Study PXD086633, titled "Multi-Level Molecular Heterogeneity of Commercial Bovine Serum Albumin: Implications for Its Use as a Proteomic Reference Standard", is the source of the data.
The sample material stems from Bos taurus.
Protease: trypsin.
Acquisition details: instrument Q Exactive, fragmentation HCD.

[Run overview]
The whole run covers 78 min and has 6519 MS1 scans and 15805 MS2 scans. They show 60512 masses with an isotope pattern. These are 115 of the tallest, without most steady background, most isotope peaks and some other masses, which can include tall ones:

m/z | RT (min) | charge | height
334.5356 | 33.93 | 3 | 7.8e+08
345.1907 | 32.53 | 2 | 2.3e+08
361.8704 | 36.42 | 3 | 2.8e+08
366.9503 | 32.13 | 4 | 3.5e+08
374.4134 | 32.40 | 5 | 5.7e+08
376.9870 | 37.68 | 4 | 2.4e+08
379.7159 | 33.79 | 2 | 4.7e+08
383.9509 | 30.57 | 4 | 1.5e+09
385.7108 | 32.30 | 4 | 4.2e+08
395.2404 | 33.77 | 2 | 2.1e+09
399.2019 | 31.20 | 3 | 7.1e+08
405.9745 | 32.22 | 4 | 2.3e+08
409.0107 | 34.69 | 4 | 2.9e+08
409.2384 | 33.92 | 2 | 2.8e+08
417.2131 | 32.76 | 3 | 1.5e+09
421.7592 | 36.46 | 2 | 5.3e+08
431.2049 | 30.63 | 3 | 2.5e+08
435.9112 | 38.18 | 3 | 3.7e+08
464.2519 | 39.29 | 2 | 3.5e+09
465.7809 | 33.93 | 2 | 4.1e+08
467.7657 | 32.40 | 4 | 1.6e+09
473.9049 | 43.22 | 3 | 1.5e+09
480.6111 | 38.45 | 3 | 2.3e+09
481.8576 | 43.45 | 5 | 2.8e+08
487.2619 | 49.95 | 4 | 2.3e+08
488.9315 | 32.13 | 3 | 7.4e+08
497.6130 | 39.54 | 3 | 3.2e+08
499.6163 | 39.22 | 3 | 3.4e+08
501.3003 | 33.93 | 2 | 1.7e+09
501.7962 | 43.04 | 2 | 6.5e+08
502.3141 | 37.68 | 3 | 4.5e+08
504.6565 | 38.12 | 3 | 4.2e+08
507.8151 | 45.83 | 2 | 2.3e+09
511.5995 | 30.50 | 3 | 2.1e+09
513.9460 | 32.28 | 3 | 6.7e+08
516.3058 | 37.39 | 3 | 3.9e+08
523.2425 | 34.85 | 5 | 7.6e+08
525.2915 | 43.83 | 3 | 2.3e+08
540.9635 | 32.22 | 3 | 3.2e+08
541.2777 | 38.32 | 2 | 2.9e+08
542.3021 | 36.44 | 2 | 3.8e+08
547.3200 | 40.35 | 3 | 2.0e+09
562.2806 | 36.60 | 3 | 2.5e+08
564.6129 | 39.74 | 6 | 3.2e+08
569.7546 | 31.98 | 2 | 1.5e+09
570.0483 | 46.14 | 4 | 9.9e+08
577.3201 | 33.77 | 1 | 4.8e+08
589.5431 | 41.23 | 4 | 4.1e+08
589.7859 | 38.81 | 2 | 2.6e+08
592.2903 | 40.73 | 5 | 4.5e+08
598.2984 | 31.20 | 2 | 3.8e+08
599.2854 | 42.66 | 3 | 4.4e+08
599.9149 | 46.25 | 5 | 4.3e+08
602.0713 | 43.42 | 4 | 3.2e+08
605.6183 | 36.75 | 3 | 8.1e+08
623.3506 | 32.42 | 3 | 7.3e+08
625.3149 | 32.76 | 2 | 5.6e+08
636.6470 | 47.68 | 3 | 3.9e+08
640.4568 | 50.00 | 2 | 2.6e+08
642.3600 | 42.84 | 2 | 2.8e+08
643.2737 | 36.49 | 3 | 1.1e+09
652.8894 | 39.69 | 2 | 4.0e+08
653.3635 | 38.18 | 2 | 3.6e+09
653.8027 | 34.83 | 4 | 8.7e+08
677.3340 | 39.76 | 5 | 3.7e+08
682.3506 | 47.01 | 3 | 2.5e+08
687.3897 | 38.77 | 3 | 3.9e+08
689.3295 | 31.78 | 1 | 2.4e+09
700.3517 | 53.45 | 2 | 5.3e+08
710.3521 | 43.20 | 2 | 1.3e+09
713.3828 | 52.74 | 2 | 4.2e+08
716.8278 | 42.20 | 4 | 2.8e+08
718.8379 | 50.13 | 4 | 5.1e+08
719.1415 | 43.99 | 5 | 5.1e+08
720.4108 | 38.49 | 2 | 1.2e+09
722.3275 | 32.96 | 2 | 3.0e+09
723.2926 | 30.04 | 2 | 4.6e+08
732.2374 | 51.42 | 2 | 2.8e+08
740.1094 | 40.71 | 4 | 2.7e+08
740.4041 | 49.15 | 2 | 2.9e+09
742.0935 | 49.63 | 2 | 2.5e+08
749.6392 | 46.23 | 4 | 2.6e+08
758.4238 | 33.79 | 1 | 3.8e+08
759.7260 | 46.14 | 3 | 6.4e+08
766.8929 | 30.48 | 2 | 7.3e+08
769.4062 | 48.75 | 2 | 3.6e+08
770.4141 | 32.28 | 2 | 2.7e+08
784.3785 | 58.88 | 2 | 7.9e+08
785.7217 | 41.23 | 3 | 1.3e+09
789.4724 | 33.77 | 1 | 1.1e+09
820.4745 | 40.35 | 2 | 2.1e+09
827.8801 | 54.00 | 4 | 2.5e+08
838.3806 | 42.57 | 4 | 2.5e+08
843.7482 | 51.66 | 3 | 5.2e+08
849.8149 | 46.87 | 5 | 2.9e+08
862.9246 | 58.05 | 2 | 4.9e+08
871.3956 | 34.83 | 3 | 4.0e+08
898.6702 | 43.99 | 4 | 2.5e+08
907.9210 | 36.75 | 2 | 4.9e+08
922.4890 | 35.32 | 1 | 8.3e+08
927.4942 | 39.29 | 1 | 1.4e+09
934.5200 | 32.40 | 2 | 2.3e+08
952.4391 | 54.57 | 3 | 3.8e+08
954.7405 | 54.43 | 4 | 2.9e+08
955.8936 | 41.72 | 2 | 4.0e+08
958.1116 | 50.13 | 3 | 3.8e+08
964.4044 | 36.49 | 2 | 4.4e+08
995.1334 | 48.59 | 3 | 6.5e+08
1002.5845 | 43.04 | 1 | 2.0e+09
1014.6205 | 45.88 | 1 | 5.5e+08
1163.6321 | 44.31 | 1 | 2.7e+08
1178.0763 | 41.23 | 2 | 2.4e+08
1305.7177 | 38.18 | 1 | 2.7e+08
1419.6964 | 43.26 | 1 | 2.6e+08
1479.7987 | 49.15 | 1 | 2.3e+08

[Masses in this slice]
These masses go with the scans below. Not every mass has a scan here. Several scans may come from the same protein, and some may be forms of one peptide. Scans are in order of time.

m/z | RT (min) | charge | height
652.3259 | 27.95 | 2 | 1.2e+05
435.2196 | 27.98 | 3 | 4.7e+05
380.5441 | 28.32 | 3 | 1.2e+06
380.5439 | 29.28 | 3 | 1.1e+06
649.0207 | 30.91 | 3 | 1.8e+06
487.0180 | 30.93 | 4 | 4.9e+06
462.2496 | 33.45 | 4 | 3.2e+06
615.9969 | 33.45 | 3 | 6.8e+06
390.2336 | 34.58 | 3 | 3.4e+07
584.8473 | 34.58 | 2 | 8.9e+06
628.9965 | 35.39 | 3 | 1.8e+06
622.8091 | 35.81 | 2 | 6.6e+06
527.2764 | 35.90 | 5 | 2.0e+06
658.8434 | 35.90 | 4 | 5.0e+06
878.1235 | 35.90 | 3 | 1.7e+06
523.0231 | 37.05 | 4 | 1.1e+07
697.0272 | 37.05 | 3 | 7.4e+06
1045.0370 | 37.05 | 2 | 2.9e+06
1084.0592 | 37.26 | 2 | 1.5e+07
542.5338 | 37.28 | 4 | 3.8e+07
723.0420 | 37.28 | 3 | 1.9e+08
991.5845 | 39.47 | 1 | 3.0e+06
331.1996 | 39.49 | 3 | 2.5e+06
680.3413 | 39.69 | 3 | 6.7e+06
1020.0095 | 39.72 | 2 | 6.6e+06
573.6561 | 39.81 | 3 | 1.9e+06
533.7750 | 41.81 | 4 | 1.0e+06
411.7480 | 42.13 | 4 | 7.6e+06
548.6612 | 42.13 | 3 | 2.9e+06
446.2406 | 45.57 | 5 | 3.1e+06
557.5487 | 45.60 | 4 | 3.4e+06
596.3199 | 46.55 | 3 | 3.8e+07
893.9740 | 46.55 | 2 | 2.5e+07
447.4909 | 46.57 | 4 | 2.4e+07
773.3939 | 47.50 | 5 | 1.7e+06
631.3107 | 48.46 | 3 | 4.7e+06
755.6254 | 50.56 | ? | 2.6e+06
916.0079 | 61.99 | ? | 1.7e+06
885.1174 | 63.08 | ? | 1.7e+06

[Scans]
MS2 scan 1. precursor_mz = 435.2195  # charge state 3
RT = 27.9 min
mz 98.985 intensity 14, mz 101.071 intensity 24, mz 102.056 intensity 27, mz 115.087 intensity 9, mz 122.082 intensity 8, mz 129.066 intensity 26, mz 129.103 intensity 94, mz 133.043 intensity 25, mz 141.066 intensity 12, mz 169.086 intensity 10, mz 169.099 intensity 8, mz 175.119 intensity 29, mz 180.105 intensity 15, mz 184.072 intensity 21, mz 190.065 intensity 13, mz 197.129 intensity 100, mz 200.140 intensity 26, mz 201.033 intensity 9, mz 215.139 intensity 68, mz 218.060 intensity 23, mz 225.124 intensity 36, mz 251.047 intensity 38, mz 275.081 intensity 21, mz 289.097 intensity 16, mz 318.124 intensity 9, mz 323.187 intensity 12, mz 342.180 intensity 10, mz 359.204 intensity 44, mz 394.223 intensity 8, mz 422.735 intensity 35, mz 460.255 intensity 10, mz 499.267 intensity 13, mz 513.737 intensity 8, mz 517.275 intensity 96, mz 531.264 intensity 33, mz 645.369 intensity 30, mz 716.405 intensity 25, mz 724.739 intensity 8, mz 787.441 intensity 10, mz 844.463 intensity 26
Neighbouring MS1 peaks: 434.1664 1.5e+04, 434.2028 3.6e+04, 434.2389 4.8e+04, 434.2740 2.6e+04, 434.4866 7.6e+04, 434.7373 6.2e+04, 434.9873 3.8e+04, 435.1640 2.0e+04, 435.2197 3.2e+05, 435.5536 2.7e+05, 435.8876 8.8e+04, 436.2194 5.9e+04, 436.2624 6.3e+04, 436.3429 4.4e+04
Identified fragments:
175.119 y1
359.204 y3
180.105 y3++
460.255 y4
517.275 y5
645.369 y6
323.187 y6++
716.405 y7
787.441 y8
394.223 y8++
844.463 y9
422.735 y9++
531.264 y11++
342.180 y3-NH3
499.267 y5-H2O
225.124 b2-H2O
102.056 a1
215.139 a2
101.071 internal-GA-CO
129.066 internal-GA
190.065 internal-GC[Carbamidomethyl]-CO
200.140 internal-AK
218.060 internal-GC[Carbamidomethyl]
275.081 internal-GC[Carbamidomethyl]G
289.097 internal-C[Carbamidomethyl]GA
133.043 immonium C(cam)
Ranking:
#1 ELGC[Carbamidomethyl]GAAKGTPSR	confident, 99%
Protein: CD5 molecule like (CD5L, A6QNW7)

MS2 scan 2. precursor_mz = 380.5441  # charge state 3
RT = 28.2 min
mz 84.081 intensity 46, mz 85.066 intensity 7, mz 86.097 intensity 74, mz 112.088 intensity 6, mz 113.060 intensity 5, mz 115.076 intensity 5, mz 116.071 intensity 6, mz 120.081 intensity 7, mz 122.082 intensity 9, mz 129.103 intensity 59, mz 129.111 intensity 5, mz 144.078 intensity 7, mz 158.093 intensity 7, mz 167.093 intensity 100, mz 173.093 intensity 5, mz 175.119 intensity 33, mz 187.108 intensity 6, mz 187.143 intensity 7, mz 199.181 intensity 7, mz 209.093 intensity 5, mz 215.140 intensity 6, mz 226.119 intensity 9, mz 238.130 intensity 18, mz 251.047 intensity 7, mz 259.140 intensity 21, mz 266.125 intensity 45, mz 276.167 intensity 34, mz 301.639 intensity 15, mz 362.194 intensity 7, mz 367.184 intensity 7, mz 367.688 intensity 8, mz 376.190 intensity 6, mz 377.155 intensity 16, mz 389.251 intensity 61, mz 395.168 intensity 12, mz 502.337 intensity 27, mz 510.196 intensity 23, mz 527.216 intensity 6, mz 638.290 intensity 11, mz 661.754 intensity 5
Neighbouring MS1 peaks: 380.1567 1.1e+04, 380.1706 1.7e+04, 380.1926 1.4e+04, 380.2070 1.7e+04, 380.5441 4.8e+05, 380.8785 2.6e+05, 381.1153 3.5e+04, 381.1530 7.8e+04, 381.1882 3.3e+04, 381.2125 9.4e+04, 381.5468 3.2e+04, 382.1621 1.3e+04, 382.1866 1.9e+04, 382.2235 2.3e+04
Identified fragments:
175.119 y1
276.167 y2
389.251 y3
502.337 y4
266.125 b2
395.168 b3
510.196 b4
638.290 b5
376.190 b6++
158.093 y1-NH3
259.140 y2-NH3
377.155 b3-H2O
367.184 b6-H2O++
167.093 a1
238.130 a2
187.143 internal-IT-CO
215.140 internal-IT
84.081 immonium K-NH3
86.097 immonium L/I
112.088 immonium R-NH3
Ranking:
#1 H[Carbamidomethyl]AEDKLITR	possible, 55%
#2 [Carbamidomethyl]-HAEDKLITR	unlikely, 15%
Protein: Alpha-1-acid glycoprotein (ORM1, Q3SZR3), if the peptide is right

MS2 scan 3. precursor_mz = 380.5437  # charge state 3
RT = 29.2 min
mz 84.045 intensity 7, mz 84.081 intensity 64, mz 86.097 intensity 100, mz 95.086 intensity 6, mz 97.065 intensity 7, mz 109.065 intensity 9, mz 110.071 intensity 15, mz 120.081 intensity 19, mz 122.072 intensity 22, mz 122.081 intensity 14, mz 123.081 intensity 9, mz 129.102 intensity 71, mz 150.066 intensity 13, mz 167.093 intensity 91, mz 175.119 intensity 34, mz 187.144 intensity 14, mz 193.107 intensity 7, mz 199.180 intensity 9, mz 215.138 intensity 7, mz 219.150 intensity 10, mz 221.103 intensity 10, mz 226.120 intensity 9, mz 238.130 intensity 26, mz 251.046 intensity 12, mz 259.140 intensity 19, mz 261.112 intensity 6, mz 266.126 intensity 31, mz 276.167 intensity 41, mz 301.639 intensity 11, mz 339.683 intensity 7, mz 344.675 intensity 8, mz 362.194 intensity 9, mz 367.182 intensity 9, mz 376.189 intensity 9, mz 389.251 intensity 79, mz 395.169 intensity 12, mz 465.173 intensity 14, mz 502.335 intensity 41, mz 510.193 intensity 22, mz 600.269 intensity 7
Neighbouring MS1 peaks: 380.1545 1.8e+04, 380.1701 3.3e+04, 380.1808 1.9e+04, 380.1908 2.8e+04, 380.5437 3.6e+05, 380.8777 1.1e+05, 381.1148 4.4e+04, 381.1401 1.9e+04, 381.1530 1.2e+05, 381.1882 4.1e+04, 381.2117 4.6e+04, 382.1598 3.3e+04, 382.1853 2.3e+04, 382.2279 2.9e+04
Identified fragments:
175.119 y1
276.167 y2
389.251 y3
502.335 y4
266.126 b2
395.169 b3
510.193 b4
376.189 b6++
259.140 y2-NH3
367.182 b6-H2O++
167.093 a1
238.130 a2
187.144 internal-IT-CO
215.138 internal-IT
84.045 immonium E-H2O
84.081 immonium K-NH3
86.097 immonium L/I
110.071 immonium H
Ranking:
#1 H[Carbamidomethyl]AEDKLITR	possible, 50%
#2 [Carbamidomethyl]-HAEDKLITR	unlikely, 25%
Protein: Alpha-1-acid glycoprotein (ORM1, Q3SZR3), if the peptide is right

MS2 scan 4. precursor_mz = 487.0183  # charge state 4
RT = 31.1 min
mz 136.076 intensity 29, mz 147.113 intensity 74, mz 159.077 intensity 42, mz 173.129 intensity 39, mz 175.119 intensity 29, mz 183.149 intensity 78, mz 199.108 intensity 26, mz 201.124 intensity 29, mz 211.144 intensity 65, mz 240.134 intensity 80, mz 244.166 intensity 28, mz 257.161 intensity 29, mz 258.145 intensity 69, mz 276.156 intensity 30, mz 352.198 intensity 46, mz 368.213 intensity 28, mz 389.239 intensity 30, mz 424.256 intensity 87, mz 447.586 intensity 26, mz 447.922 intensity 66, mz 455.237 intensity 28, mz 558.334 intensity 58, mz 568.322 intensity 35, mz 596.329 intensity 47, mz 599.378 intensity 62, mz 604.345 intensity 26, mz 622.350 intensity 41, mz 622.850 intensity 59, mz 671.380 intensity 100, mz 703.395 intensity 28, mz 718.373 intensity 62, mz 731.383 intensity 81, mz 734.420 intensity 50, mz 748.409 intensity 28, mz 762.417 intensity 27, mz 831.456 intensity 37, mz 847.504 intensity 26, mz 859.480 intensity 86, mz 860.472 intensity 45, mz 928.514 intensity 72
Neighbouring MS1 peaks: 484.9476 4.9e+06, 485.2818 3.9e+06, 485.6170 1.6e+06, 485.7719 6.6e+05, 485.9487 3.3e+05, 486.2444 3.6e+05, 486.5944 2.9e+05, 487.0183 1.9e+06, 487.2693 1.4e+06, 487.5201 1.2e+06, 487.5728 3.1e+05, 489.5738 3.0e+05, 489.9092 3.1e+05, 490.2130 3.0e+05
Identified fragments:
147.113 y1
718.373 y6
831.456 y7
928.514 y8
596.329 y15+++
159.077 b2
257.161 y2-H2O
258.145 y2-NH3
455.237 internal-PSRN
568.322 internal-PSRNL
731.383 internal-PSRNLY
136.076 immonium Y
Ranking:
#1 GTPSRNLYKPLADEKQK	probable, 90%
Protein: CD5 molecule like (CD5L, A6QNW7)

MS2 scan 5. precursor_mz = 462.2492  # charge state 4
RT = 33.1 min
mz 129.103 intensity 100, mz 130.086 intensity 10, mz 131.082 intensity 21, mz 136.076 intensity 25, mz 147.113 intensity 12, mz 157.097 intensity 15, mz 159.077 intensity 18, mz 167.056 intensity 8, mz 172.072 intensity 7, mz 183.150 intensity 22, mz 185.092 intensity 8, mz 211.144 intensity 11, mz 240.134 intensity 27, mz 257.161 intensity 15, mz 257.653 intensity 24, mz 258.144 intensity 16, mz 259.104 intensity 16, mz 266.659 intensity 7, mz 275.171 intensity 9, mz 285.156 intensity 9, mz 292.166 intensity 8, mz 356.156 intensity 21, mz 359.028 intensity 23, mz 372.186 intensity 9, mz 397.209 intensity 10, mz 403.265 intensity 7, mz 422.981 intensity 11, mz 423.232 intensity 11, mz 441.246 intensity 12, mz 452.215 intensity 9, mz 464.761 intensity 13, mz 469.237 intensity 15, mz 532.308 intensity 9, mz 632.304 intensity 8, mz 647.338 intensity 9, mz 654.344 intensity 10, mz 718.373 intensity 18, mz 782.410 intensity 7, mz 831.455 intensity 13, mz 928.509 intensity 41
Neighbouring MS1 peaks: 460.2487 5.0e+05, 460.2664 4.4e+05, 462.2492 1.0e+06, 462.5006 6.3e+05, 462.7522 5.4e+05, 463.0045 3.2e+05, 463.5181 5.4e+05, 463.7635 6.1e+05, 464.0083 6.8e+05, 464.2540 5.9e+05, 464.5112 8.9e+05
Identified fragments:
147.113 y1
275.171 y2
403.265 y3
532.308 y4
266.659 y4++
647.338 y5
718.373 y6
831.455 y7
928.509 y8
464.761 y8++
159.077 b2
129.103 y1-H2O
130.086 y1-NH3
257.161 y2-H2O
258.144 y2-NH3
257.653 y4-H2O++
131.082 a2
157.097 internal-PS-CO
172.072 internal-GN
183.150 internal-PL-CO
185.092 internal-PS
211.144 internal-PL
259.104 internal-SGN
285.156 internal-GNL
292.166 internal-YK
356.156 internal-PSGN
372.186 internal-SGNL
397.209 internal-PLAD
469.237 internal-PSGNL
632.304 internal-PSGNLY
654.344 internal-PLADEK
136.076 immonium Y
Ranking:
#1 GTPSGNLYKPLADEKQK	confident, 99%
Protein: CD5 molecule like (CD5L, A6QNW7)

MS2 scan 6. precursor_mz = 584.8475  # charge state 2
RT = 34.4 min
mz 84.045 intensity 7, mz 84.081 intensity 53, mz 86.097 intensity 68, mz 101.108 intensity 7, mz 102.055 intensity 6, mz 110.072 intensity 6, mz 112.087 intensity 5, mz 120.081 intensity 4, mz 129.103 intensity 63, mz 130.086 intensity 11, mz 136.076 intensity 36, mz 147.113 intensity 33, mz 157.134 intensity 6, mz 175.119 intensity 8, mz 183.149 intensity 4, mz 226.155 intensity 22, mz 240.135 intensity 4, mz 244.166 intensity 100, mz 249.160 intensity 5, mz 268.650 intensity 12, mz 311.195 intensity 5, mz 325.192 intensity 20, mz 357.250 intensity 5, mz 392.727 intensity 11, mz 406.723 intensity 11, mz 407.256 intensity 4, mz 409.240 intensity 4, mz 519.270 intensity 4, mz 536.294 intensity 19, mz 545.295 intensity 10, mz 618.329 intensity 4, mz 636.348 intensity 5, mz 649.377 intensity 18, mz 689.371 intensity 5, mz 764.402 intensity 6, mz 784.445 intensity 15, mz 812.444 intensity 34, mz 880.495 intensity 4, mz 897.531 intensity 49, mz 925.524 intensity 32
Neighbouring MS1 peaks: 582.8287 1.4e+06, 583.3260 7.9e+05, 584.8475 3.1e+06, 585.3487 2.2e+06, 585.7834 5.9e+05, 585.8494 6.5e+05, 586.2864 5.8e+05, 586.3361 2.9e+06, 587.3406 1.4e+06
Identified fragments:
147.113 y1
244.166 y2
357.250 y3
407.256 b3
536.294 b4
268.650 b4++
649.377 b5
325.192 b5++
812.444 b6
406.723 b6++
925.524 b7
129.103 y1-H2O
130.086 y1-NH3
226.155 y2-H2O
519.270 b4-NH3
784.445 a6
897.531 a7
84.045 immonium E-H2O
84.081 immonium K-NH3
86.097 immonium L/I
101.108 immonium K
102.055 immonium E
110.072 immonium H
112.087 immonium R-NH3
136.076 immonium Y
Ranking:
#1 RIHELYLPK	confident, 99%
Protein: Serpin A3-3 (SERPINA3-3, Q3ZEJ6) (or a close relative)

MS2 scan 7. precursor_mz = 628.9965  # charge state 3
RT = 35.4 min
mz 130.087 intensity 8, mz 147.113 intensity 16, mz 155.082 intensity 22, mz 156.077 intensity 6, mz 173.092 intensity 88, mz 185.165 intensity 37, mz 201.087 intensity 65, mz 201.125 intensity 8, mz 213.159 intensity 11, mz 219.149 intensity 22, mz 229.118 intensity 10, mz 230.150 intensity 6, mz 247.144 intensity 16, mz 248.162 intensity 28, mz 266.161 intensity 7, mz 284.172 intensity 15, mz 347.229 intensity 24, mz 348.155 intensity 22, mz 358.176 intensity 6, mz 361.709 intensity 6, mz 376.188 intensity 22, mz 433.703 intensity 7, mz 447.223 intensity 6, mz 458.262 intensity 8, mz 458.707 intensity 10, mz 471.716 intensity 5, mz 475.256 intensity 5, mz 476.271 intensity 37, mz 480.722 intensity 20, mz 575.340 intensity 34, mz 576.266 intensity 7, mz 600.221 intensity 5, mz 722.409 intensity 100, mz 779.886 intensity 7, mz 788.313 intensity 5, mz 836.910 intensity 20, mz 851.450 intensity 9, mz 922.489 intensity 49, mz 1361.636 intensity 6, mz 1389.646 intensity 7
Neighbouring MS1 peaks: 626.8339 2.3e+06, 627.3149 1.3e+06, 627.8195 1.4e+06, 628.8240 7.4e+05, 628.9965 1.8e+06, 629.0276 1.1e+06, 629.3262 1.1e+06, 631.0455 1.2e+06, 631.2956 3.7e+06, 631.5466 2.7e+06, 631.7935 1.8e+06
Identified fragments:
147.113 y1
284.172 y2
779.886 y14++
836.910 y15++
213.159 b2
1389.646 b13
130.087 y1-NH3
266.161 y2-H2O
185.165 a2
Ranking:
#1 LVNGDTSC[Carbamidomethyl]SGRLEVLHK	probable, 90%
Protein: CD5 molecule like (CD5L, A6QNW7)

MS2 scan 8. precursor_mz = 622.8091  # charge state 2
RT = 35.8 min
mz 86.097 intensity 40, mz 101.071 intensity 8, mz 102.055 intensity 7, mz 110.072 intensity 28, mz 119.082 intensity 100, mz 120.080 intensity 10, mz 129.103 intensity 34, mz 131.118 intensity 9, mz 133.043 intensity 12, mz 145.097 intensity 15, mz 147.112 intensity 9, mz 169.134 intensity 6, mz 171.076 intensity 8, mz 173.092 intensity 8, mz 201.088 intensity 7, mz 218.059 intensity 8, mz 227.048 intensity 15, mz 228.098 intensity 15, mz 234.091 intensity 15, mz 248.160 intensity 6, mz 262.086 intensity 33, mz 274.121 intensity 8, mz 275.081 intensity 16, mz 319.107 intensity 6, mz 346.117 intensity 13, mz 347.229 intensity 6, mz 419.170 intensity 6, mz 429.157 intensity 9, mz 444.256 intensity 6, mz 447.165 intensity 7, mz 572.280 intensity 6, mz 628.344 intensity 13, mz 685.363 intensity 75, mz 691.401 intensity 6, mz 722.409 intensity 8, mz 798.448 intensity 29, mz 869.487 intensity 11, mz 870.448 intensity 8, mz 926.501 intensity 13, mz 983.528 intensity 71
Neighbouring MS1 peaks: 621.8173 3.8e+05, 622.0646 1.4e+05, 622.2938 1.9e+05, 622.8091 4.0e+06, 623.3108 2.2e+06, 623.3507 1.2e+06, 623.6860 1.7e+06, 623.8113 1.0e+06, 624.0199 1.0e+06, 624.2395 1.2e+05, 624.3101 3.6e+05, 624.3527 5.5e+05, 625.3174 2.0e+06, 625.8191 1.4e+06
Identified fragments:
628.344 y5
685.363 y6
798.448 y7
869.487 y8
926.501 y9
983.528 y10
572.280 y11++
262.086 b2
319.107 b3
447.165 b5
429.157 b5-H2O
234.091 a2
419.170 a5
218.059 internal-C[Carbamidomethyl]G
275.081 internal-C[Carbamidomethyl]GG
346.117 internal-C[Carbamidomethyl]GGA
86.097 immonium L/I
102.055 immonium E
133.043 immonium C(cam)
Ranking:
#1 TC[Carbamidomethyl]GGAIGPRENL	confident, 99%
Protein: Spleen trypsin inhibitor I (P04815)

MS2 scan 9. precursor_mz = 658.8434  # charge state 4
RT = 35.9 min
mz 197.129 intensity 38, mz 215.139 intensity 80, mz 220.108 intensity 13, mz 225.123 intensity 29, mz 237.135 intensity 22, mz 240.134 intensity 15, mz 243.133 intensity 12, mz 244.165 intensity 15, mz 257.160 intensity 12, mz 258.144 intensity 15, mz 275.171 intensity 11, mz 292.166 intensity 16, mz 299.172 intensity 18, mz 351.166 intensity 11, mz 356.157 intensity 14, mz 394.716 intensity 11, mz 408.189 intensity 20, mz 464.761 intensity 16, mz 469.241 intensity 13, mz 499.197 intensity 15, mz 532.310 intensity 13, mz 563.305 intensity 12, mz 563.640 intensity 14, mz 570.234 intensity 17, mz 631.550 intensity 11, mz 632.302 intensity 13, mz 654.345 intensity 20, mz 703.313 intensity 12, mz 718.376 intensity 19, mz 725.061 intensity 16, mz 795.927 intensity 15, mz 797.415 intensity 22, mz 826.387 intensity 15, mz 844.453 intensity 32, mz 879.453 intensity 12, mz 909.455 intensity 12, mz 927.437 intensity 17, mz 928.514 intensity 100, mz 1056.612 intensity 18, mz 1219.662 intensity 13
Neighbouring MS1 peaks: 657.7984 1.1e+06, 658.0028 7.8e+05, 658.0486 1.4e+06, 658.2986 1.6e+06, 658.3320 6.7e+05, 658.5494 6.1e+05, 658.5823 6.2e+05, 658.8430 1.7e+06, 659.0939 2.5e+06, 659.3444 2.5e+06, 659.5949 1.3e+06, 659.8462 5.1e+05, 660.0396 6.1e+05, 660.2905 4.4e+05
Compared with scan 5, the neutral mass is about 786.38 Da heavier. Recurring here: scan 5's y2, y4, y6, y8 and y8++.
Identified fragments:
275.171 y2
532.310 y4
718.376 y6
928.514 y8
464.761 y8++
1056.612 y9
1219.662 y10
795.927 y14++
844.453 y15++
563.305 y15+++
725.061 y21+++
797.415 y23+++
243.133 b2
257.160 y2-H2O
258.144 y2-NH3
225.123 b2-H2O
499.197 b5-H2O
570.234 b6-H2O
826.387 b9-H2O
927.437 b10-H2O
215.139 a2
654.345 parent-H2O++++
292.166 internal-YK
356.157 internal-PSGN
469.241 internal-PSGNL
632.302 internal-PSGNLY
563.640 y15+++ isotope
Ranking:
#1 ELGC[Carbamidomethyl]GAAKGTPSGNLYKPLADEKQK	probable, 90%
Protein: CD5 molecule like (CD5L, A6QNW7)

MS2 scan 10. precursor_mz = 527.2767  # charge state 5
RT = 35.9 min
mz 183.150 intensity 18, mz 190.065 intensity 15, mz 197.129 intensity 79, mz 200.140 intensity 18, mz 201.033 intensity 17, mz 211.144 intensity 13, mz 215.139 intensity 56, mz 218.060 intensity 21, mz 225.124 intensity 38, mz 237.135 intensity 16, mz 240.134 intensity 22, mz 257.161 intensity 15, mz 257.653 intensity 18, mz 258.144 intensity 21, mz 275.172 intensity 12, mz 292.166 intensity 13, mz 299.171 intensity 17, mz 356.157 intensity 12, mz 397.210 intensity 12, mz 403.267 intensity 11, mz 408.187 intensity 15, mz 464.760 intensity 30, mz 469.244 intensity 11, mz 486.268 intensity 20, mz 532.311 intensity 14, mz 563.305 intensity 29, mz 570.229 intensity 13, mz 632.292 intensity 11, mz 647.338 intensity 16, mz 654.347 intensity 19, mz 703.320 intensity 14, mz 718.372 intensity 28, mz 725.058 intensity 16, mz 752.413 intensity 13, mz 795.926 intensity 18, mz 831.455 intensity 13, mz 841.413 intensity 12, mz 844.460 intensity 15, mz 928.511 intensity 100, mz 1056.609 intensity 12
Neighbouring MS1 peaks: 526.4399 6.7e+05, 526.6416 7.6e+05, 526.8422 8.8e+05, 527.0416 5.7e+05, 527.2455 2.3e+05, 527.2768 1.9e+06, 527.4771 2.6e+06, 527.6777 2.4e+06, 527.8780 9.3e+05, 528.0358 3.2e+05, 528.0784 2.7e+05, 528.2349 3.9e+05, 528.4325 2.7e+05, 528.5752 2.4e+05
The same neutral mass as scan 9, in a different charge state and at about the same time. Shared peaks include scan 9's y6, y8, y8++, y9, y14++, y15++, y15+++ and y21+++.
Identified fragments:
275.172 y2
403.267 y3
532.311 y4
647.338 y5
718.372 y6
831.455 y7
928.511 y8
464.760 y8++
1056.609 y9
752.413 y13++
795.926 y14++
844.460 y15++
563.305 y15+++
725.058 y21+++
257.161 y2-H2O
258.144 y2-NH3
257.653 y4-H2O++
225.124 b2-H2O
570.229 b6-H2O
215.139 a2
183.150 internal-PL-CO
190.065 internal-GC[Carbamidomethyl]-CO
200.140 internal-AK
211.144 internal-PL
218.060 internal-GC[Carbamidomethyl]
292.166 internal-YK
356.157 internal-PSGN
397.210 internal-PLAD
469.244 internal-PSGNL
654.347 internal-PLADEK
Ranking:
#1 ELGC[Carbamidomethyl]GAAKGTPSGNLYKPLADEKQK	confident, 99%
Protein: CD5 molecule like (CD5L, A6QNW7)

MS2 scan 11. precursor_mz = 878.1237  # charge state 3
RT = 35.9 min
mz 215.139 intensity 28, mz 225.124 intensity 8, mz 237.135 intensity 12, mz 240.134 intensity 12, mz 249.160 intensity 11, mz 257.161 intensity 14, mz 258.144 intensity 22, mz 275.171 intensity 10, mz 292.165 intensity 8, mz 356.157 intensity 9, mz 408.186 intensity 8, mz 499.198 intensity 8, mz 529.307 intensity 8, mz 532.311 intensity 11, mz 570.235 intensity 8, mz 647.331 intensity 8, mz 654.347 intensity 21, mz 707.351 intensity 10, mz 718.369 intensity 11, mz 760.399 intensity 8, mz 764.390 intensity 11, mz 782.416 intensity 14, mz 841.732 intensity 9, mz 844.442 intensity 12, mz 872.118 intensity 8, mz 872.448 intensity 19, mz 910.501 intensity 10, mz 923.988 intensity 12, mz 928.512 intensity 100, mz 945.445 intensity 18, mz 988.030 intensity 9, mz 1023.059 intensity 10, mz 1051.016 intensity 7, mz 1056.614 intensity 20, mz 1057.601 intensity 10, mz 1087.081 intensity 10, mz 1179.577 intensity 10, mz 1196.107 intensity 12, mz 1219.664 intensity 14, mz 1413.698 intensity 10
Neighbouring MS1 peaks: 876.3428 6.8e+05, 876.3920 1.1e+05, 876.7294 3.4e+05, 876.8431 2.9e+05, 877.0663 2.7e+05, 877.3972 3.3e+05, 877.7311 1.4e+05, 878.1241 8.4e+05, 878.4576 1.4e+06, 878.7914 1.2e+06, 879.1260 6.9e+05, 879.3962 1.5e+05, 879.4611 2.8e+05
Same neutral mass as scan 10, at another charge and at about the same time. Recurring here: scan 10's y2, y4, y5, y6, y8, y9 and y15++.
Identified fragments:
275.171 y2
532.311 y4
647.331 y5
718.369 y6
928.512 y8
1056.614 y9
1219.664 y10
844.442 y15++
1023.059 y19++
1087.081 y21++
945.445 b10
1413.698 b15
707.351 b15++
1051.016 b21++
1179.577 b23++
257.161 y2-H2O
258.144 y2-NH3
910.501 y8-H2O
225.124 b2-H2O
499.198 b5-H2O
570.235 b6-H2O
215.139 a2
872.118 parent-H2O+++
872.448 parent-NH3+++
292.165 internal-YK
356.157 internal-PSGN
654.347 internal-PLADEK
Ranking:
#1 ELGC[Carbamidomethyl]GAAKGTPSGNLYKPLADEKQK	probable, 90%
Protein: CD5 molecule like (CD5L, A6QNW7)

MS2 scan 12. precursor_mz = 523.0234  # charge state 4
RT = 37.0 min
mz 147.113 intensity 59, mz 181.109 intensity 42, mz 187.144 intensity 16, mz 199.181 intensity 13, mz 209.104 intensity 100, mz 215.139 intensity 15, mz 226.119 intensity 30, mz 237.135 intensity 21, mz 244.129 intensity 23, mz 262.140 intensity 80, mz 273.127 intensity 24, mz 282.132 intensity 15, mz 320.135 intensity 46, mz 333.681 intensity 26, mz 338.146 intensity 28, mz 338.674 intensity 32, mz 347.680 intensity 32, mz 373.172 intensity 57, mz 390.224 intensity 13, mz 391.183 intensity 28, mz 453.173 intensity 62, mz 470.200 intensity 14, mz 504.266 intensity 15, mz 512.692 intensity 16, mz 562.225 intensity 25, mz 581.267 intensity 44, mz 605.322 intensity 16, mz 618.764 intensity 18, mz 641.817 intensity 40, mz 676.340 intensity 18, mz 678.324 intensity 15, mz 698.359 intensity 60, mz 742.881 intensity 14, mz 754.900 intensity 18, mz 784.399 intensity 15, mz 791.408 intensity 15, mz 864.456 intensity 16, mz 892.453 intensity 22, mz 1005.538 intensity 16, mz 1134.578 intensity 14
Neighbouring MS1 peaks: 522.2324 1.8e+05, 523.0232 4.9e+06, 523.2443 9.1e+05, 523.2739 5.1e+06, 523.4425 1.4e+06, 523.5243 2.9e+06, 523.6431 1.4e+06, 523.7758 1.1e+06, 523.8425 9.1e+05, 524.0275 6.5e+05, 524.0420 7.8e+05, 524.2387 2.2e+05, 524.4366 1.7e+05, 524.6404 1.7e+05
Identified fragments:
147.113 y1
262.140 y2
391.183 y3
504.266 y4
641.817 y10++
698.359 y11++
754.900 y12++
209.104 b2
338.146 b3
453.173 b4
581.267 b5
347.680 b6++
742.881 b12++
244.129 y2-H2O
373.172 y3-H2O
320.135 b3-H2O
282.132 b5-H2O++
676.340 b6-H2O
338.674 b6-H2O++
784.399 b13-H2O++
181.109 a2
187.144 internal-IT-CO
215.139 internal-IT
Ranking:
#1 HAEDKLITREYQTIEDK	confident, 99%
Protein: Alpha-1-acid glycoprotein (ORM1, Q3SZR3)

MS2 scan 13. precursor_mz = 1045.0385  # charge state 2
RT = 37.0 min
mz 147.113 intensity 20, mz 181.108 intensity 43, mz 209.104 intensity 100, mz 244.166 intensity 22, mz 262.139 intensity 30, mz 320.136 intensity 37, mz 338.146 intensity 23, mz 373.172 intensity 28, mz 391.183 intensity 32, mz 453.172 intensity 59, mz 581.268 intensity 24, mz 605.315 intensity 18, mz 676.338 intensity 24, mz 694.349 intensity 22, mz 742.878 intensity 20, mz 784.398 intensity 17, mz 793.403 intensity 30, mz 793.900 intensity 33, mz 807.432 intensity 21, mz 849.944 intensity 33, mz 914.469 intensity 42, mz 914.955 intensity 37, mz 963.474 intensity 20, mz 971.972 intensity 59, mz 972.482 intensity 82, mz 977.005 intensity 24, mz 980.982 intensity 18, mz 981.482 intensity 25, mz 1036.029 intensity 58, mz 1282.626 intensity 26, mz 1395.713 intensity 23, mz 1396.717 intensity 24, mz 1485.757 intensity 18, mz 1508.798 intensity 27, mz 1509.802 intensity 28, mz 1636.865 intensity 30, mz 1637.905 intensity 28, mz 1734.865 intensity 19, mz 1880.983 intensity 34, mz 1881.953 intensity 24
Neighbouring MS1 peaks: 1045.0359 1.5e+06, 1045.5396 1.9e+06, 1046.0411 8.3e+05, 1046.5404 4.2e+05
Same neutral mass as scan 12, in a different charge state and at about the same time. Shared peaks include scan 12's b2, b3, b4, b5, b12++, y1, y2 and y3.
Identified fragments:
147.113 y1
262.139 y2
391.183 y3
605.315 y5
1282.626 y10
1395.713 y11
1508.798 y12
209.104 b2
338.146 b3
453.172 b4
581.268 b5
694.349 b6
807.432 b7
742.878 b12++
793.403 b13++
849.944 b14++
914.469 b15++
971.972 b16++
373.172 y3-H2O
320.136 b3-H2O
676.338 b6-H2O
784.398 b13-H2O++
963.474 b16-NH3++
181.108 a2
1036.029 parent-H2O++
793.900 b13++ isotope
972.482 b16++ isotope
1396.717 y11 isotope
1509.802 y12 isotope
Ranking:
#1 HAEDKLITREYQTIEDK	confident, 99%
Protein: Alpha-1-acid glycoprotein (ORM1, Q3SZR3)

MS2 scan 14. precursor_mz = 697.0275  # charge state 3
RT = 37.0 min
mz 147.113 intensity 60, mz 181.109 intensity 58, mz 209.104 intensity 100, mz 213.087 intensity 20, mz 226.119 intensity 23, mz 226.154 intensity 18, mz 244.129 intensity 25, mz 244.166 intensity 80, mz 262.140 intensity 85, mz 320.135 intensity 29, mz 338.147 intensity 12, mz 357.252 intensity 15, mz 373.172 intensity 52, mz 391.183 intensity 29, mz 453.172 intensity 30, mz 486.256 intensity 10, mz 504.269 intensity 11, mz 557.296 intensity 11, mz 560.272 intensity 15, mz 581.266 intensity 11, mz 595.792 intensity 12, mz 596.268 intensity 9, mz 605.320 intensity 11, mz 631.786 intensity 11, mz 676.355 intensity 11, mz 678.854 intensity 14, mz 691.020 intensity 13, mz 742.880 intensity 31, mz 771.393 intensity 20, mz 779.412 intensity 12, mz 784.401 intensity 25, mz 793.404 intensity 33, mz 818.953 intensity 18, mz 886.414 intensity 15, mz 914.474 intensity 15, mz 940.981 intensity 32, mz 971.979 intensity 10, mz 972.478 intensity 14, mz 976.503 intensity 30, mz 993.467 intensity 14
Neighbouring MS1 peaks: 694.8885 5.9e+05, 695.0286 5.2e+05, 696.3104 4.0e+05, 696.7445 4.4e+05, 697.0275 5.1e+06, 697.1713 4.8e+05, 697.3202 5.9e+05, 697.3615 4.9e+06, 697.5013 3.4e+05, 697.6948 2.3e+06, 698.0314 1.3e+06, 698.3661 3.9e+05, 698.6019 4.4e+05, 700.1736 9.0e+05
The same neutral mass as scan 13, in a different charge state and at about the same time. Shared peaks include scan 13's b12++, b13++, b15++, b16++, y1, y2, y3 and y5.
Identified fragments:
147.113 y1
262.140 y2
391.183 y3
504.269 y4
605.320 y5
818.953 y13++
940.981 y15++
976.503 y16++
209.104 b2
338.147 b3
453.172 b4
581.266 b5
678.854 b11++
742.880 b12++
793.404 b13++
914.474 b15++
971.979 b16++
244.129 y2-H2O
373.172 y3-H2O
486.256 y4-H2O
320.135 b3-H2O
784.401 b13-H2O++
181.109 a2
691.020 parent-H2O+++
972.478 b16++ isotope
Ranking:
#1 HAEDKLITREYQTIEDK	confident, 99%
Protein: Alpha-1-acid glycoprotein (ORM1, Q3SZR3)

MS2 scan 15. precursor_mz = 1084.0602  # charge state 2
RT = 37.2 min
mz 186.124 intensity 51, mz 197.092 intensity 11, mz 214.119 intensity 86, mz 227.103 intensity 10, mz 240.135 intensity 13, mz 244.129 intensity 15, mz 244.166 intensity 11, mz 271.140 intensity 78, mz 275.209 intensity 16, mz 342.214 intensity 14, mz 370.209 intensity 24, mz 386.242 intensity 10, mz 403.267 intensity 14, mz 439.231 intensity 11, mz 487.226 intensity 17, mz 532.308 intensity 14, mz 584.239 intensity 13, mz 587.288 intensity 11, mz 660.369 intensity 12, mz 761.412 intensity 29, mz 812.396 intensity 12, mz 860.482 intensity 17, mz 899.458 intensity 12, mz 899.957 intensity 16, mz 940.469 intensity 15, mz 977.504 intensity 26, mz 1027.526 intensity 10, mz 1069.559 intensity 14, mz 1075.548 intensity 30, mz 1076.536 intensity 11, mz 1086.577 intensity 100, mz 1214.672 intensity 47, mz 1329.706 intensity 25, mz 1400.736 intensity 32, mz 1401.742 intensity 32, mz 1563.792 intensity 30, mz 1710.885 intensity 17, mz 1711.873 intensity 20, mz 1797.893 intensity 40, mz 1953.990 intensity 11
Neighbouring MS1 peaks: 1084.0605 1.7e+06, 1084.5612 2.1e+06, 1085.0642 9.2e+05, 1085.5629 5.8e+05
Identified fragments:
275.209 y2
403.267 y3
532.308 y4
660.369 y5
761.412 y6
860.482 y7
1086.577 y9
1214.672 y10
1329.706 y11
1400.736 y12
1563.792 y13
1710.885 y14
1797.893 y15
899.458 y15++
1953.990 y17
977.504 y17++
214.119 b2
271.140 b3
370.209 b4
386.242 y3-NH3
1069.559 y9-NH3
940.469 y16-NH3++
197.092 b2-NH3
439.231 b5-H2O
587.288 b6-NH3
186.124 a2
342.214 a4
1075.548 parent-NH3++
227.103 internal-PE
244.129 internal-DK
899.957 y15++ isotope
1401.742 y12 isotope
Ranking:
#1 NVGVSFYADKPEVTQEQKK	confident, 99%
Protein: Alpha-1-acid glycoprotein (ORM1, Q3SZR3)

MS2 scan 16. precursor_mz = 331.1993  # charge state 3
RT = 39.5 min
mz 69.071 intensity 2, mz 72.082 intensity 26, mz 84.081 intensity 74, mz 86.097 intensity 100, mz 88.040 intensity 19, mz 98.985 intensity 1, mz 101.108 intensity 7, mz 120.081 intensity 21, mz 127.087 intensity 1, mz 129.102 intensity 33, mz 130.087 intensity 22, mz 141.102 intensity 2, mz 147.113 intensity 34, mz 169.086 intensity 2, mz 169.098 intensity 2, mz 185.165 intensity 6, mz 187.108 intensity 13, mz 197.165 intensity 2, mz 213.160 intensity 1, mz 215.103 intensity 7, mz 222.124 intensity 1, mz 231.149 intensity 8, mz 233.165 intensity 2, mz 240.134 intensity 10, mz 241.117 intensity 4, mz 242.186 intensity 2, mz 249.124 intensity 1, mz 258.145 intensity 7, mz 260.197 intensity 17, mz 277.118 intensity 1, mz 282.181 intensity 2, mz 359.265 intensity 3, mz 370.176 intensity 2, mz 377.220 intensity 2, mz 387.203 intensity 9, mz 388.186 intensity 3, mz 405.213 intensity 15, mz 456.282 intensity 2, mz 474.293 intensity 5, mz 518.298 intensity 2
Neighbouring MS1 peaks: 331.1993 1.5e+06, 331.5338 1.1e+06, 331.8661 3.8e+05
Identified fragments:
147.113 y1
260.197 y2
359.265 y3
474.293 y4
258.145 b2
405.213 b3
518.298 b4
129.102 y1-H2O
130.087 y1-NH3
242.186 y2-H2O
456.282 y4-H2O
240.134 b2-H2O
241.117 b2-NH3
387.203 b3-H2O
388.186 b3-NH3
101.108 a1
377.220 a3
185.165 internal-VI-CO
187.108 internal-DV-CO
213.160 internal-VI
215.103 internal-DV
249.124 internal-EF-CO
277.118 internal-EF
72.082 immonium V
84.081 immonium K-NH3
86.097 immonium L/I
88.040 immonium D
120.081 immonium F
Ranking:
#1 KEFLDVIK	confident, 99%
Protein: Alpha-1-acid glycoprotein (ORM1, Q3SZR3)

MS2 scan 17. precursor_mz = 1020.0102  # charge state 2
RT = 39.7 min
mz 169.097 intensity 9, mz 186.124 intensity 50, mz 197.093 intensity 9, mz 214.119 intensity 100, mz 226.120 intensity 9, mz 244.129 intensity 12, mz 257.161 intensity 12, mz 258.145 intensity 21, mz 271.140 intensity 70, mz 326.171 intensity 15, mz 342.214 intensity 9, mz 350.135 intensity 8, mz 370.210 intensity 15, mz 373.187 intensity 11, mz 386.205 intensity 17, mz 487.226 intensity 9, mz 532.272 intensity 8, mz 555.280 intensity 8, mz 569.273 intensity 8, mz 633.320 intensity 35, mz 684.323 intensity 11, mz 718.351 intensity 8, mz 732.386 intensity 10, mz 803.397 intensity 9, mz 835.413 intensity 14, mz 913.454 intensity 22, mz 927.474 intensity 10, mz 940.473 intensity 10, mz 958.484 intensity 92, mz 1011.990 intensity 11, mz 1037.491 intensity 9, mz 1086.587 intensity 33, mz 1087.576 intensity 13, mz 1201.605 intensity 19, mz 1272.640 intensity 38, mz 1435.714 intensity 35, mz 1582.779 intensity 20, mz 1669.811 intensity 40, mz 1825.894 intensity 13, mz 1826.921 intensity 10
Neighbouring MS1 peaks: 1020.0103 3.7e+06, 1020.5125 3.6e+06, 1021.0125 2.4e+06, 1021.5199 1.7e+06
Against scan 15, the neutral mass is about 128.10 Da lighter. The peaks in common include scan 15's b2, b3 and b4. Shifted by that mass: scan 15's y5 to 532.272 (y4 here), y6 to 633.320 (y5 here), y7 to 732.386 (y6 here), y9 to 958.484 (y8 here), y10 to 1086.587 (y9 here).
Identified fragments:
532.272 y4
633.320 y5
732.386 y6
958.484 y8
1086.587 y9
1201.605 y10
1272.640 y11
1435.714 y12
718.351 y12++
1582.779 y13
1669.811 y14
835.413 y14++
1825.894 y16
913.454 y16++
214.119 b2
271.140 b3
370.210 b4
257.161 y2-H2O
258.145 y2-NH3
386.205 y3-H2O
940.473 y8-H2O
197.093 b2-NH3
186.124 a2
342.214 a4
244.129 internal-DK
326.171 internal-PEV
350.135 internal-YAD
555.280 internal-PEVTQ
684.323 internal-PEVTQE
Ranking:
#1 NVGVSFYADKPEVTQEQK	confident, 99%
Protein: Alpha-1-acid glycoprotein (ORM1, Q3SZR3)

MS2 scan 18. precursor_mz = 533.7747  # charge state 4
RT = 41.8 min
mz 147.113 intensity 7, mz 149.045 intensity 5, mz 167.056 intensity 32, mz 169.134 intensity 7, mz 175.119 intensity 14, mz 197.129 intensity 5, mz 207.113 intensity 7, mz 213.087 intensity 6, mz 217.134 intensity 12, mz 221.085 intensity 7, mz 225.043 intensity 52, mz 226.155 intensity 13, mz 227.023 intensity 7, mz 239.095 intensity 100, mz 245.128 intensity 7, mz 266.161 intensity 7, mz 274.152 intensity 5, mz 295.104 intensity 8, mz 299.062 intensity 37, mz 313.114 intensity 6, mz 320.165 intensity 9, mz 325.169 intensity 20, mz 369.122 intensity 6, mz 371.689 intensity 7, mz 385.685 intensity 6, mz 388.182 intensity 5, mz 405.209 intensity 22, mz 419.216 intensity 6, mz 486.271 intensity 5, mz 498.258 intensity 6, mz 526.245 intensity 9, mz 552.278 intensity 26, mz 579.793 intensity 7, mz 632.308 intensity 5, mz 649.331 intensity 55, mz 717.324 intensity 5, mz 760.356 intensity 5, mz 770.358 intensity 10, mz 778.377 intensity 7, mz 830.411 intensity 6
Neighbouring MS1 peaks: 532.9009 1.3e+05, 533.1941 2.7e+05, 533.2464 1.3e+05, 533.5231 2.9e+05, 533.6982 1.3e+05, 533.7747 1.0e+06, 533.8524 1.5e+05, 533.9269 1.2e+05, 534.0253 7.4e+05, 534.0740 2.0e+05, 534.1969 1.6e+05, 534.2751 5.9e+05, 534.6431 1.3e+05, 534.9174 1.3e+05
Identified fragments:
175.119 y1
405.209 y3
552.278 y4
649.331 y5
325.169 y5++
778.377 y6
266.161 b2
526.245 b4
385.685 b6++
498.258 b8++
579.793 b9++
419.216 b10+++
388.182 y3-NH3
632.308 y5-NH3
486.271 internal-PKYP
Ranking:
#1 HKEMPFPKYPVEPFTER	confident, 99%
Protein: a variant or close relative of Beta-casein (CSN2, P02666)

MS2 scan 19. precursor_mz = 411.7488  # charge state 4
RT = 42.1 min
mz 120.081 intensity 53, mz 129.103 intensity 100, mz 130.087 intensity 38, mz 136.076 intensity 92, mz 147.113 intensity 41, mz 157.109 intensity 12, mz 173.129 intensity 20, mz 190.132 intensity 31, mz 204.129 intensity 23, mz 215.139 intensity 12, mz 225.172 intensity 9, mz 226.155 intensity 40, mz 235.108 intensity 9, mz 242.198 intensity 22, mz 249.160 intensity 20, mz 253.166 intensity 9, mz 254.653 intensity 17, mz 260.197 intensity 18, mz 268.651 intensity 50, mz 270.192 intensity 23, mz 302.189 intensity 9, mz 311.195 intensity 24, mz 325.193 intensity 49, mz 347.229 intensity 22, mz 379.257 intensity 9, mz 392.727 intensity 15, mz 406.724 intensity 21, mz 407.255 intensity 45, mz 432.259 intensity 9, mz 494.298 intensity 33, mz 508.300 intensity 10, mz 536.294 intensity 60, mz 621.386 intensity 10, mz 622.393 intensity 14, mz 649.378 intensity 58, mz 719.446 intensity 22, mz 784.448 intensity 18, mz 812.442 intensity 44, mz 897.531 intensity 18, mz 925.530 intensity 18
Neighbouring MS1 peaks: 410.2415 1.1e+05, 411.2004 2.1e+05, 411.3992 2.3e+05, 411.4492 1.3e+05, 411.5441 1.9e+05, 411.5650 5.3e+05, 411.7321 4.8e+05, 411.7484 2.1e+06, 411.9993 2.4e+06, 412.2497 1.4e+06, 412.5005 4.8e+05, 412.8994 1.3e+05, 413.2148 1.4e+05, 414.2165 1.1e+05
Compared with scan 6, the neutral mass is about 475.29 Da heavier. Shared peaks include scan 6's b4, b4++, b5, b5++, b6, b6++, b7 and y1. Moved by the same mass: scan 6's y2 to 719.446 (y6 here).
Identified fragments:
147.113 y1
260.197 y2
347.229 y3
494.298 y4
622.393 y5
719.446 y6
270.192 b2
407.255 b3
204.129 b3++
536.294 b4
268.651 b4++
649.378 b5
325.193 b5++
812.442 b6
406.724 b6++
925.530 b7
129.103 y1-H2O
130.087 y1-NH3
253.166 b2-NH3
242.198 a2
379.257 a3
508.300 a4
621.386 a5
784.448 a6
897.531 a7
226.155 internal-PK
235.108 internal-FS
120.081 immonium F
136.076 immonium Y
Ranking:
#1 RIHELYLPKFSIK	confident, 99%
Protein: Serpin A3-3 (SERPINA3-3, Q3ZEJ6) (or a close relative)

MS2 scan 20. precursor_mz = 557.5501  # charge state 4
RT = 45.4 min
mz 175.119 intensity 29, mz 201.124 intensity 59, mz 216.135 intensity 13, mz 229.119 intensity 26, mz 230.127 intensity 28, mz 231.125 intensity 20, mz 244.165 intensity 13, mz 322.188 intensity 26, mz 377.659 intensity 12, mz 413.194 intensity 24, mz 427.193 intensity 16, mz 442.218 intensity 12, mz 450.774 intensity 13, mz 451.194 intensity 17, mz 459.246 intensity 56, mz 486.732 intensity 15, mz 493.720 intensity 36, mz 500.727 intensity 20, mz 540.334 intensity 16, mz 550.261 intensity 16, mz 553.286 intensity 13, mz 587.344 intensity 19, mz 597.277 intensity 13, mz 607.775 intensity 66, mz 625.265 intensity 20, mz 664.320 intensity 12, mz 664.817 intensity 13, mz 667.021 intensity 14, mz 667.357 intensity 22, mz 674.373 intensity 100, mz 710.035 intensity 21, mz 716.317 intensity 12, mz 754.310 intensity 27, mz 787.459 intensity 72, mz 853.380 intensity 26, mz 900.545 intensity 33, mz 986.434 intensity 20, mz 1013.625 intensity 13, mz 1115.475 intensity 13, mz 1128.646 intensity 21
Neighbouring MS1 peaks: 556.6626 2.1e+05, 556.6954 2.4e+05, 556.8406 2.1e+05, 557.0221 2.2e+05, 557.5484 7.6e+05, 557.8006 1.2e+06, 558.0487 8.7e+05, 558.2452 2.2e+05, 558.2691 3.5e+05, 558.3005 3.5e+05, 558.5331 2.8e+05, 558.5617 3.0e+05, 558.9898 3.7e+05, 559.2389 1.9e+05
Identified fragments:
175.119 y1
322.188 y2
459.246 y3
230.127 y3++
587.344 y4
674.373 y5
787.459 y6
900.545 y7
450.774 y7++
1013.625 y8
1128.646 y9
667.021 y16+++
710.035 y17+++
229.119 b2
716.317 b6
853.380 b7
427.193 b7++
500.727 b8++
550.261 b9++
607.775 b10++
664.320 b11++
442.218 y3-NH3
201.124 a2
553.286 parent-NH3++++
216.135 internal-SK
664.817 b11++ isotope
667.357 y16+++ isotope
Ranking:
#1 VESDREHFVDLLLSKHFR	confident, 99%
Protein: Alpha-1-acid glycoprotein (ORM1, Q3SZR3)

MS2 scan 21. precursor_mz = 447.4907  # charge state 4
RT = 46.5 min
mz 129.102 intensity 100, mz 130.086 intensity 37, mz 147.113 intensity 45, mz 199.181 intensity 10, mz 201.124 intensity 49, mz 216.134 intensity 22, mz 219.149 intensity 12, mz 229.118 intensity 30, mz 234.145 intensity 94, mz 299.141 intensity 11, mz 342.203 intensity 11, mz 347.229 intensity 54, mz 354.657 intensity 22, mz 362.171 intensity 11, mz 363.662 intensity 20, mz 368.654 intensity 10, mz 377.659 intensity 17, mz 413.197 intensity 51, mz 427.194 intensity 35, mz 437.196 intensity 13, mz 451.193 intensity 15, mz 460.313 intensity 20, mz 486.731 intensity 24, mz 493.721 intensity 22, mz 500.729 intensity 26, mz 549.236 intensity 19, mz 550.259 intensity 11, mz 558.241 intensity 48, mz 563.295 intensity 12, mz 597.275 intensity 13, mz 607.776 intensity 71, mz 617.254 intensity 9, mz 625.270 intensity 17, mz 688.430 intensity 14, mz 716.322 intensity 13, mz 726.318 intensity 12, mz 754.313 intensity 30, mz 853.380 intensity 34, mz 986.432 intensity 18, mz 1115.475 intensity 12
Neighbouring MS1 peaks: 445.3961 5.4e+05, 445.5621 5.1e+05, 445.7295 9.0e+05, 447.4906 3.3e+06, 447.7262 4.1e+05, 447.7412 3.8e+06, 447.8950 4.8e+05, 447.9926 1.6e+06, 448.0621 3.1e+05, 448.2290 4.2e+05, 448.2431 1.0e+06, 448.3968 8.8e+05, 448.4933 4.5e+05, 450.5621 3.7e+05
Compared with scan 20, this peptide measures about 440.24 Da lighter. Recurring here: scan 20's b2, b6, b7, b7++, b8++, b9++ and b10++. Moved by the same mass, divided by the ion's charge: scan 20's y6 to 347.229 (y3 here), y7 to 460.313 (y4 here), y17+++ to 563.295 (y14+++ here).
Identified fragments:
147.113 y1
234.145 y2
347.229 y3
460.313 y4
688.430 y6
563.295 y14+++
229.118 b2
716.322 b6
853.380 b7
427.194 b7++
500.729 b8++
550.259 b9++
607.776 b10++
129.102 y1-H2O
130.086 y1-NH3
216.134 y2-H2O
201.124 a2
342.203 internal-DLL
362.171 internal-FVD
Ranking:
#1 VESDREHFVDLLLSK	confident, 99%
Protein: Alpha-1-acid glycoprotein (ORM1, Q3SZR3)

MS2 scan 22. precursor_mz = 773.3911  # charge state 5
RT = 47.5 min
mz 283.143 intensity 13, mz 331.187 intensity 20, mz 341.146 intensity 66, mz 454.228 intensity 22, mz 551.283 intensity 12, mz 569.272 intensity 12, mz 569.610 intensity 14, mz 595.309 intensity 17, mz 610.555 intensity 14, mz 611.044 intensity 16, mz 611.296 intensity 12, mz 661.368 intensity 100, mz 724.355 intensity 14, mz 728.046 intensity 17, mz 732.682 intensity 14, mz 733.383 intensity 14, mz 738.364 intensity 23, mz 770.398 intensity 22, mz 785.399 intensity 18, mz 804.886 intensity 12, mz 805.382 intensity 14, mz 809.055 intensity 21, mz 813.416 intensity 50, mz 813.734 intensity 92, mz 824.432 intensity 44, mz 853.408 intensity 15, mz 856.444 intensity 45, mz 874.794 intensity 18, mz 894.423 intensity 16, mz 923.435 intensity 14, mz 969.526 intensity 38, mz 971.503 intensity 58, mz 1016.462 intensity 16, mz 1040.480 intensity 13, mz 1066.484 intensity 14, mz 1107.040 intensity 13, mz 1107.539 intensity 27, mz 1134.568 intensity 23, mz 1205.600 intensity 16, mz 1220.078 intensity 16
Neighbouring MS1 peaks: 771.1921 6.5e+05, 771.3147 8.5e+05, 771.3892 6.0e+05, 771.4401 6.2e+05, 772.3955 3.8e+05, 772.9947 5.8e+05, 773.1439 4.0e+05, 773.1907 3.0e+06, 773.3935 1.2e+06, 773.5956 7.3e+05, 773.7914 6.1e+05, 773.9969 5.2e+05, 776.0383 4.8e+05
Identified fragments:
661.368 y5
331.187 y5++
824.432 y6
971.503 y7
1134.568 y8
1205.600 y9
Ranking:
#1 [Carbamyl]-LHSMKEGIHAQQKEPM[Oxidation]IGVNQELAYFYPELFR	unlikely, 15%
#2 [Carbamyl]-LHSM[Oxidation]KEGIHAQQKEPMIGVNQELAYFYPELFR	unlikely, 15%
Protein: Alpha-S1-casein (CSN1S1, P02662), if the peptide is right

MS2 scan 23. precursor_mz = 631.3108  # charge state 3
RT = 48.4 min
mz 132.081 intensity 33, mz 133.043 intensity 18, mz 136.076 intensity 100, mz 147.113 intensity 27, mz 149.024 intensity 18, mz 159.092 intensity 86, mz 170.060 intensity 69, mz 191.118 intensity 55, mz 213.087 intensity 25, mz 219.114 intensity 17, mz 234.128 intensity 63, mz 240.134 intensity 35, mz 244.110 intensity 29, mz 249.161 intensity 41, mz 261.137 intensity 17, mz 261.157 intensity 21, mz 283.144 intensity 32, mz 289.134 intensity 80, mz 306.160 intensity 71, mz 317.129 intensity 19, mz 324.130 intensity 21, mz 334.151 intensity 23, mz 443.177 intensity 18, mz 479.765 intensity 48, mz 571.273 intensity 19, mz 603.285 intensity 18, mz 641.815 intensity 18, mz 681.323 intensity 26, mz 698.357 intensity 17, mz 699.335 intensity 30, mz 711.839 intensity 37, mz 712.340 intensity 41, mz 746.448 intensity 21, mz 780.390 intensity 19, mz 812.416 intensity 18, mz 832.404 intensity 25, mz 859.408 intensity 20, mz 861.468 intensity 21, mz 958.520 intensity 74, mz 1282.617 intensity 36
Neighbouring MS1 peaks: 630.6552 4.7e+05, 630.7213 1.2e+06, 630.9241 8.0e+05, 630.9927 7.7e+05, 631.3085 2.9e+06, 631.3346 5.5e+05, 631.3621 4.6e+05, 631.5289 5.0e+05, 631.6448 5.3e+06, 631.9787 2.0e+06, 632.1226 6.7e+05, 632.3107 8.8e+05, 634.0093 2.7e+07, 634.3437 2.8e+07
Identified fragments:
147.113 y1
261.157 y2
1282.617 y11
641.815 y11++
698.357 y12++
306.160 a2
136.076 immonium Y
159.092 immonium W
Ranking:
#1 WFYIGSAFRNPEYNK	probable, 90%
Protein: Alpha-1-acid glycoprotein (ORM1, Q3SZR3)

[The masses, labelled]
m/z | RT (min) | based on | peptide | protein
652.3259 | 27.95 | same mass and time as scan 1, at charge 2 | ELGC[Carbamidomethyl]GAAKGTPSR | CD5L
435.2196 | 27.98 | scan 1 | ELGC[Carbamidomethyl]GAAKGTPSR | CD5L
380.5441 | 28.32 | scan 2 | H[Carbamidomethyl]AEDKLITR (uncertain) | ORM1, if the peptide is right
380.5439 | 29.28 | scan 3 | H[Carbamidomethyl]AEDKLITR (only a guess) | ORM1, if the peptide is right
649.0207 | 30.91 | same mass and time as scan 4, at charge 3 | GTPSRNLYKPLADEKQK | CD5L
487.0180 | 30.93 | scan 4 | GTPSRNLYKPLADEKQK | CD5L
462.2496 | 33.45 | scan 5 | GTPSGNLYKPLADEKQK | CD5L
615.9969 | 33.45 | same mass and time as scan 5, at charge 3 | GTPSGNLYKPLADEKQK | CD5L
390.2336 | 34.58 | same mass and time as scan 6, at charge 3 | RIHELYLPK | SERPINA3-3 (or a close relative)
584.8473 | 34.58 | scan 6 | RIHELYLPK | SERPINA3-3 (or a close relative)
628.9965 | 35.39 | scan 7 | LVNGDTSC[Carbamidomethyl]SGRLEVLHK | CD5L
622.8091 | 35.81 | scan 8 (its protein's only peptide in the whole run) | TC[Carbamidomethyl]GGAIGPRENL | Spleen trypsin inhibitor I (P04815) (rests on one peptide)
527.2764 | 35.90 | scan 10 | ELGC[Carbamidomethyl]GAAKGTPSGNLYKPLADEKQK | CD5L
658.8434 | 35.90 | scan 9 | ELGC[Carbamidomethyl]GAAKGTPSGNLYKPLADEKQK | CD5L
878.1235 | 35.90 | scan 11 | ELGC[Carbamidomethyl]GAAKGTPSGNLYKPLADEKQK | CD5L
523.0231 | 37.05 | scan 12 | HAEDKLITREYQTIEDK | ORM1
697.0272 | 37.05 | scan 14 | HAEDKLITREYQTIEDK | ORM1
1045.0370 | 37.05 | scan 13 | HAEDKLITREYQTIEDK | ORM1
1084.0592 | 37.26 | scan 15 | NVGVSFYADKPEVTQEQKK | ORM1
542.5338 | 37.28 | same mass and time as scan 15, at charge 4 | NVGVSFYADKPEVTQEQKK | ORM1
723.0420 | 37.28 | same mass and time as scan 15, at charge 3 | NVGVSFYADKPEVTQEQKK | ORM1
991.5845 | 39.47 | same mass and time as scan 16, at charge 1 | KEFLDVIK | ORM1
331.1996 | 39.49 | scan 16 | KEFLDVIK | ORM1
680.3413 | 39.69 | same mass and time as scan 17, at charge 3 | NVGVSFYADKPEVTQEQK | ORM1
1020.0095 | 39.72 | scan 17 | NVGVSFYADKPEVTQEQK | ORM1
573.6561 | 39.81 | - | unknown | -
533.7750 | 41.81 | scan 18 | HKEMPFPKYPVEPFTER | a variant or close relative of CSN2
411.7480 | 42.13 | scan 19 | RIHELYLPKFSIK | SERPINA3-3 (or a close relative)
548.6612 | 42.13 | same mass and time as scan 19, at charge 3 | RIHELYLPKFSIK | SERPINA3-3 (or a close relative)
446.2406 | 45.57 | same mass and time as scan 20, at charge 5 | VESDREHFVDLLLSKHFR | ORM1
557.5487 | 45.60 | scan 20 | VESDREHFVDLLLSKHFR | ORM1
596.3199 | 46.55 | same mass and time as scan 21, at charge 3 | VESDREHFVDLLLSK | ORM1
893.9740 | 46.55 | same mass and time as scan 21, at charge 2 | VESDREHFVDLLLSK | ORM1
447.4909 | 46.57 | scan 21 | VESDREHFVDLLLSK | ORM1
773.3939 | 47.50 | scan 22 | [Carbamyl]-LHSMKEGIHAQQKEPM[Oxidation]IGVNQELAYFYPELFR (only a guess) | CSN1S1, if the peptide is right
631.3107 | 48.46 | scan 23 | WFYIGSAFRNPEYNK | ORM1
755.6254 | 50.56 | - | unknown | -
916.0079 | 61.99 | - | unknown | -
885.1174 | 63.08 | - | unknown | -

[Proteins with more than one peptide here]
- Scans 1, 4, 5, 7, 9, 10 and 11: 5 peptides of CD5 molecule like (CD5L, A6QNW7). These scans cover residues 64-88, 172-196 and 345-361 of its 451 residues.
- Scans 6 and 19: 2 peptides of Serpin A3-3 (SERPINA3-3, Q3ZEJ6). These scans cover residues 300-312 of its 411 residues. Each could also come from a close relative.
- Scans 12, 13, 14, 15, 16, 17, 20, 21 and 23: 7 peptides of Alpha-1-acid glycoprotein (ORM1, Q3SZR3). These scans cover residues 44-58, 74-90, 110-127 and 140-165 of its 202 residues. Scans 2 and 3 may belong here too.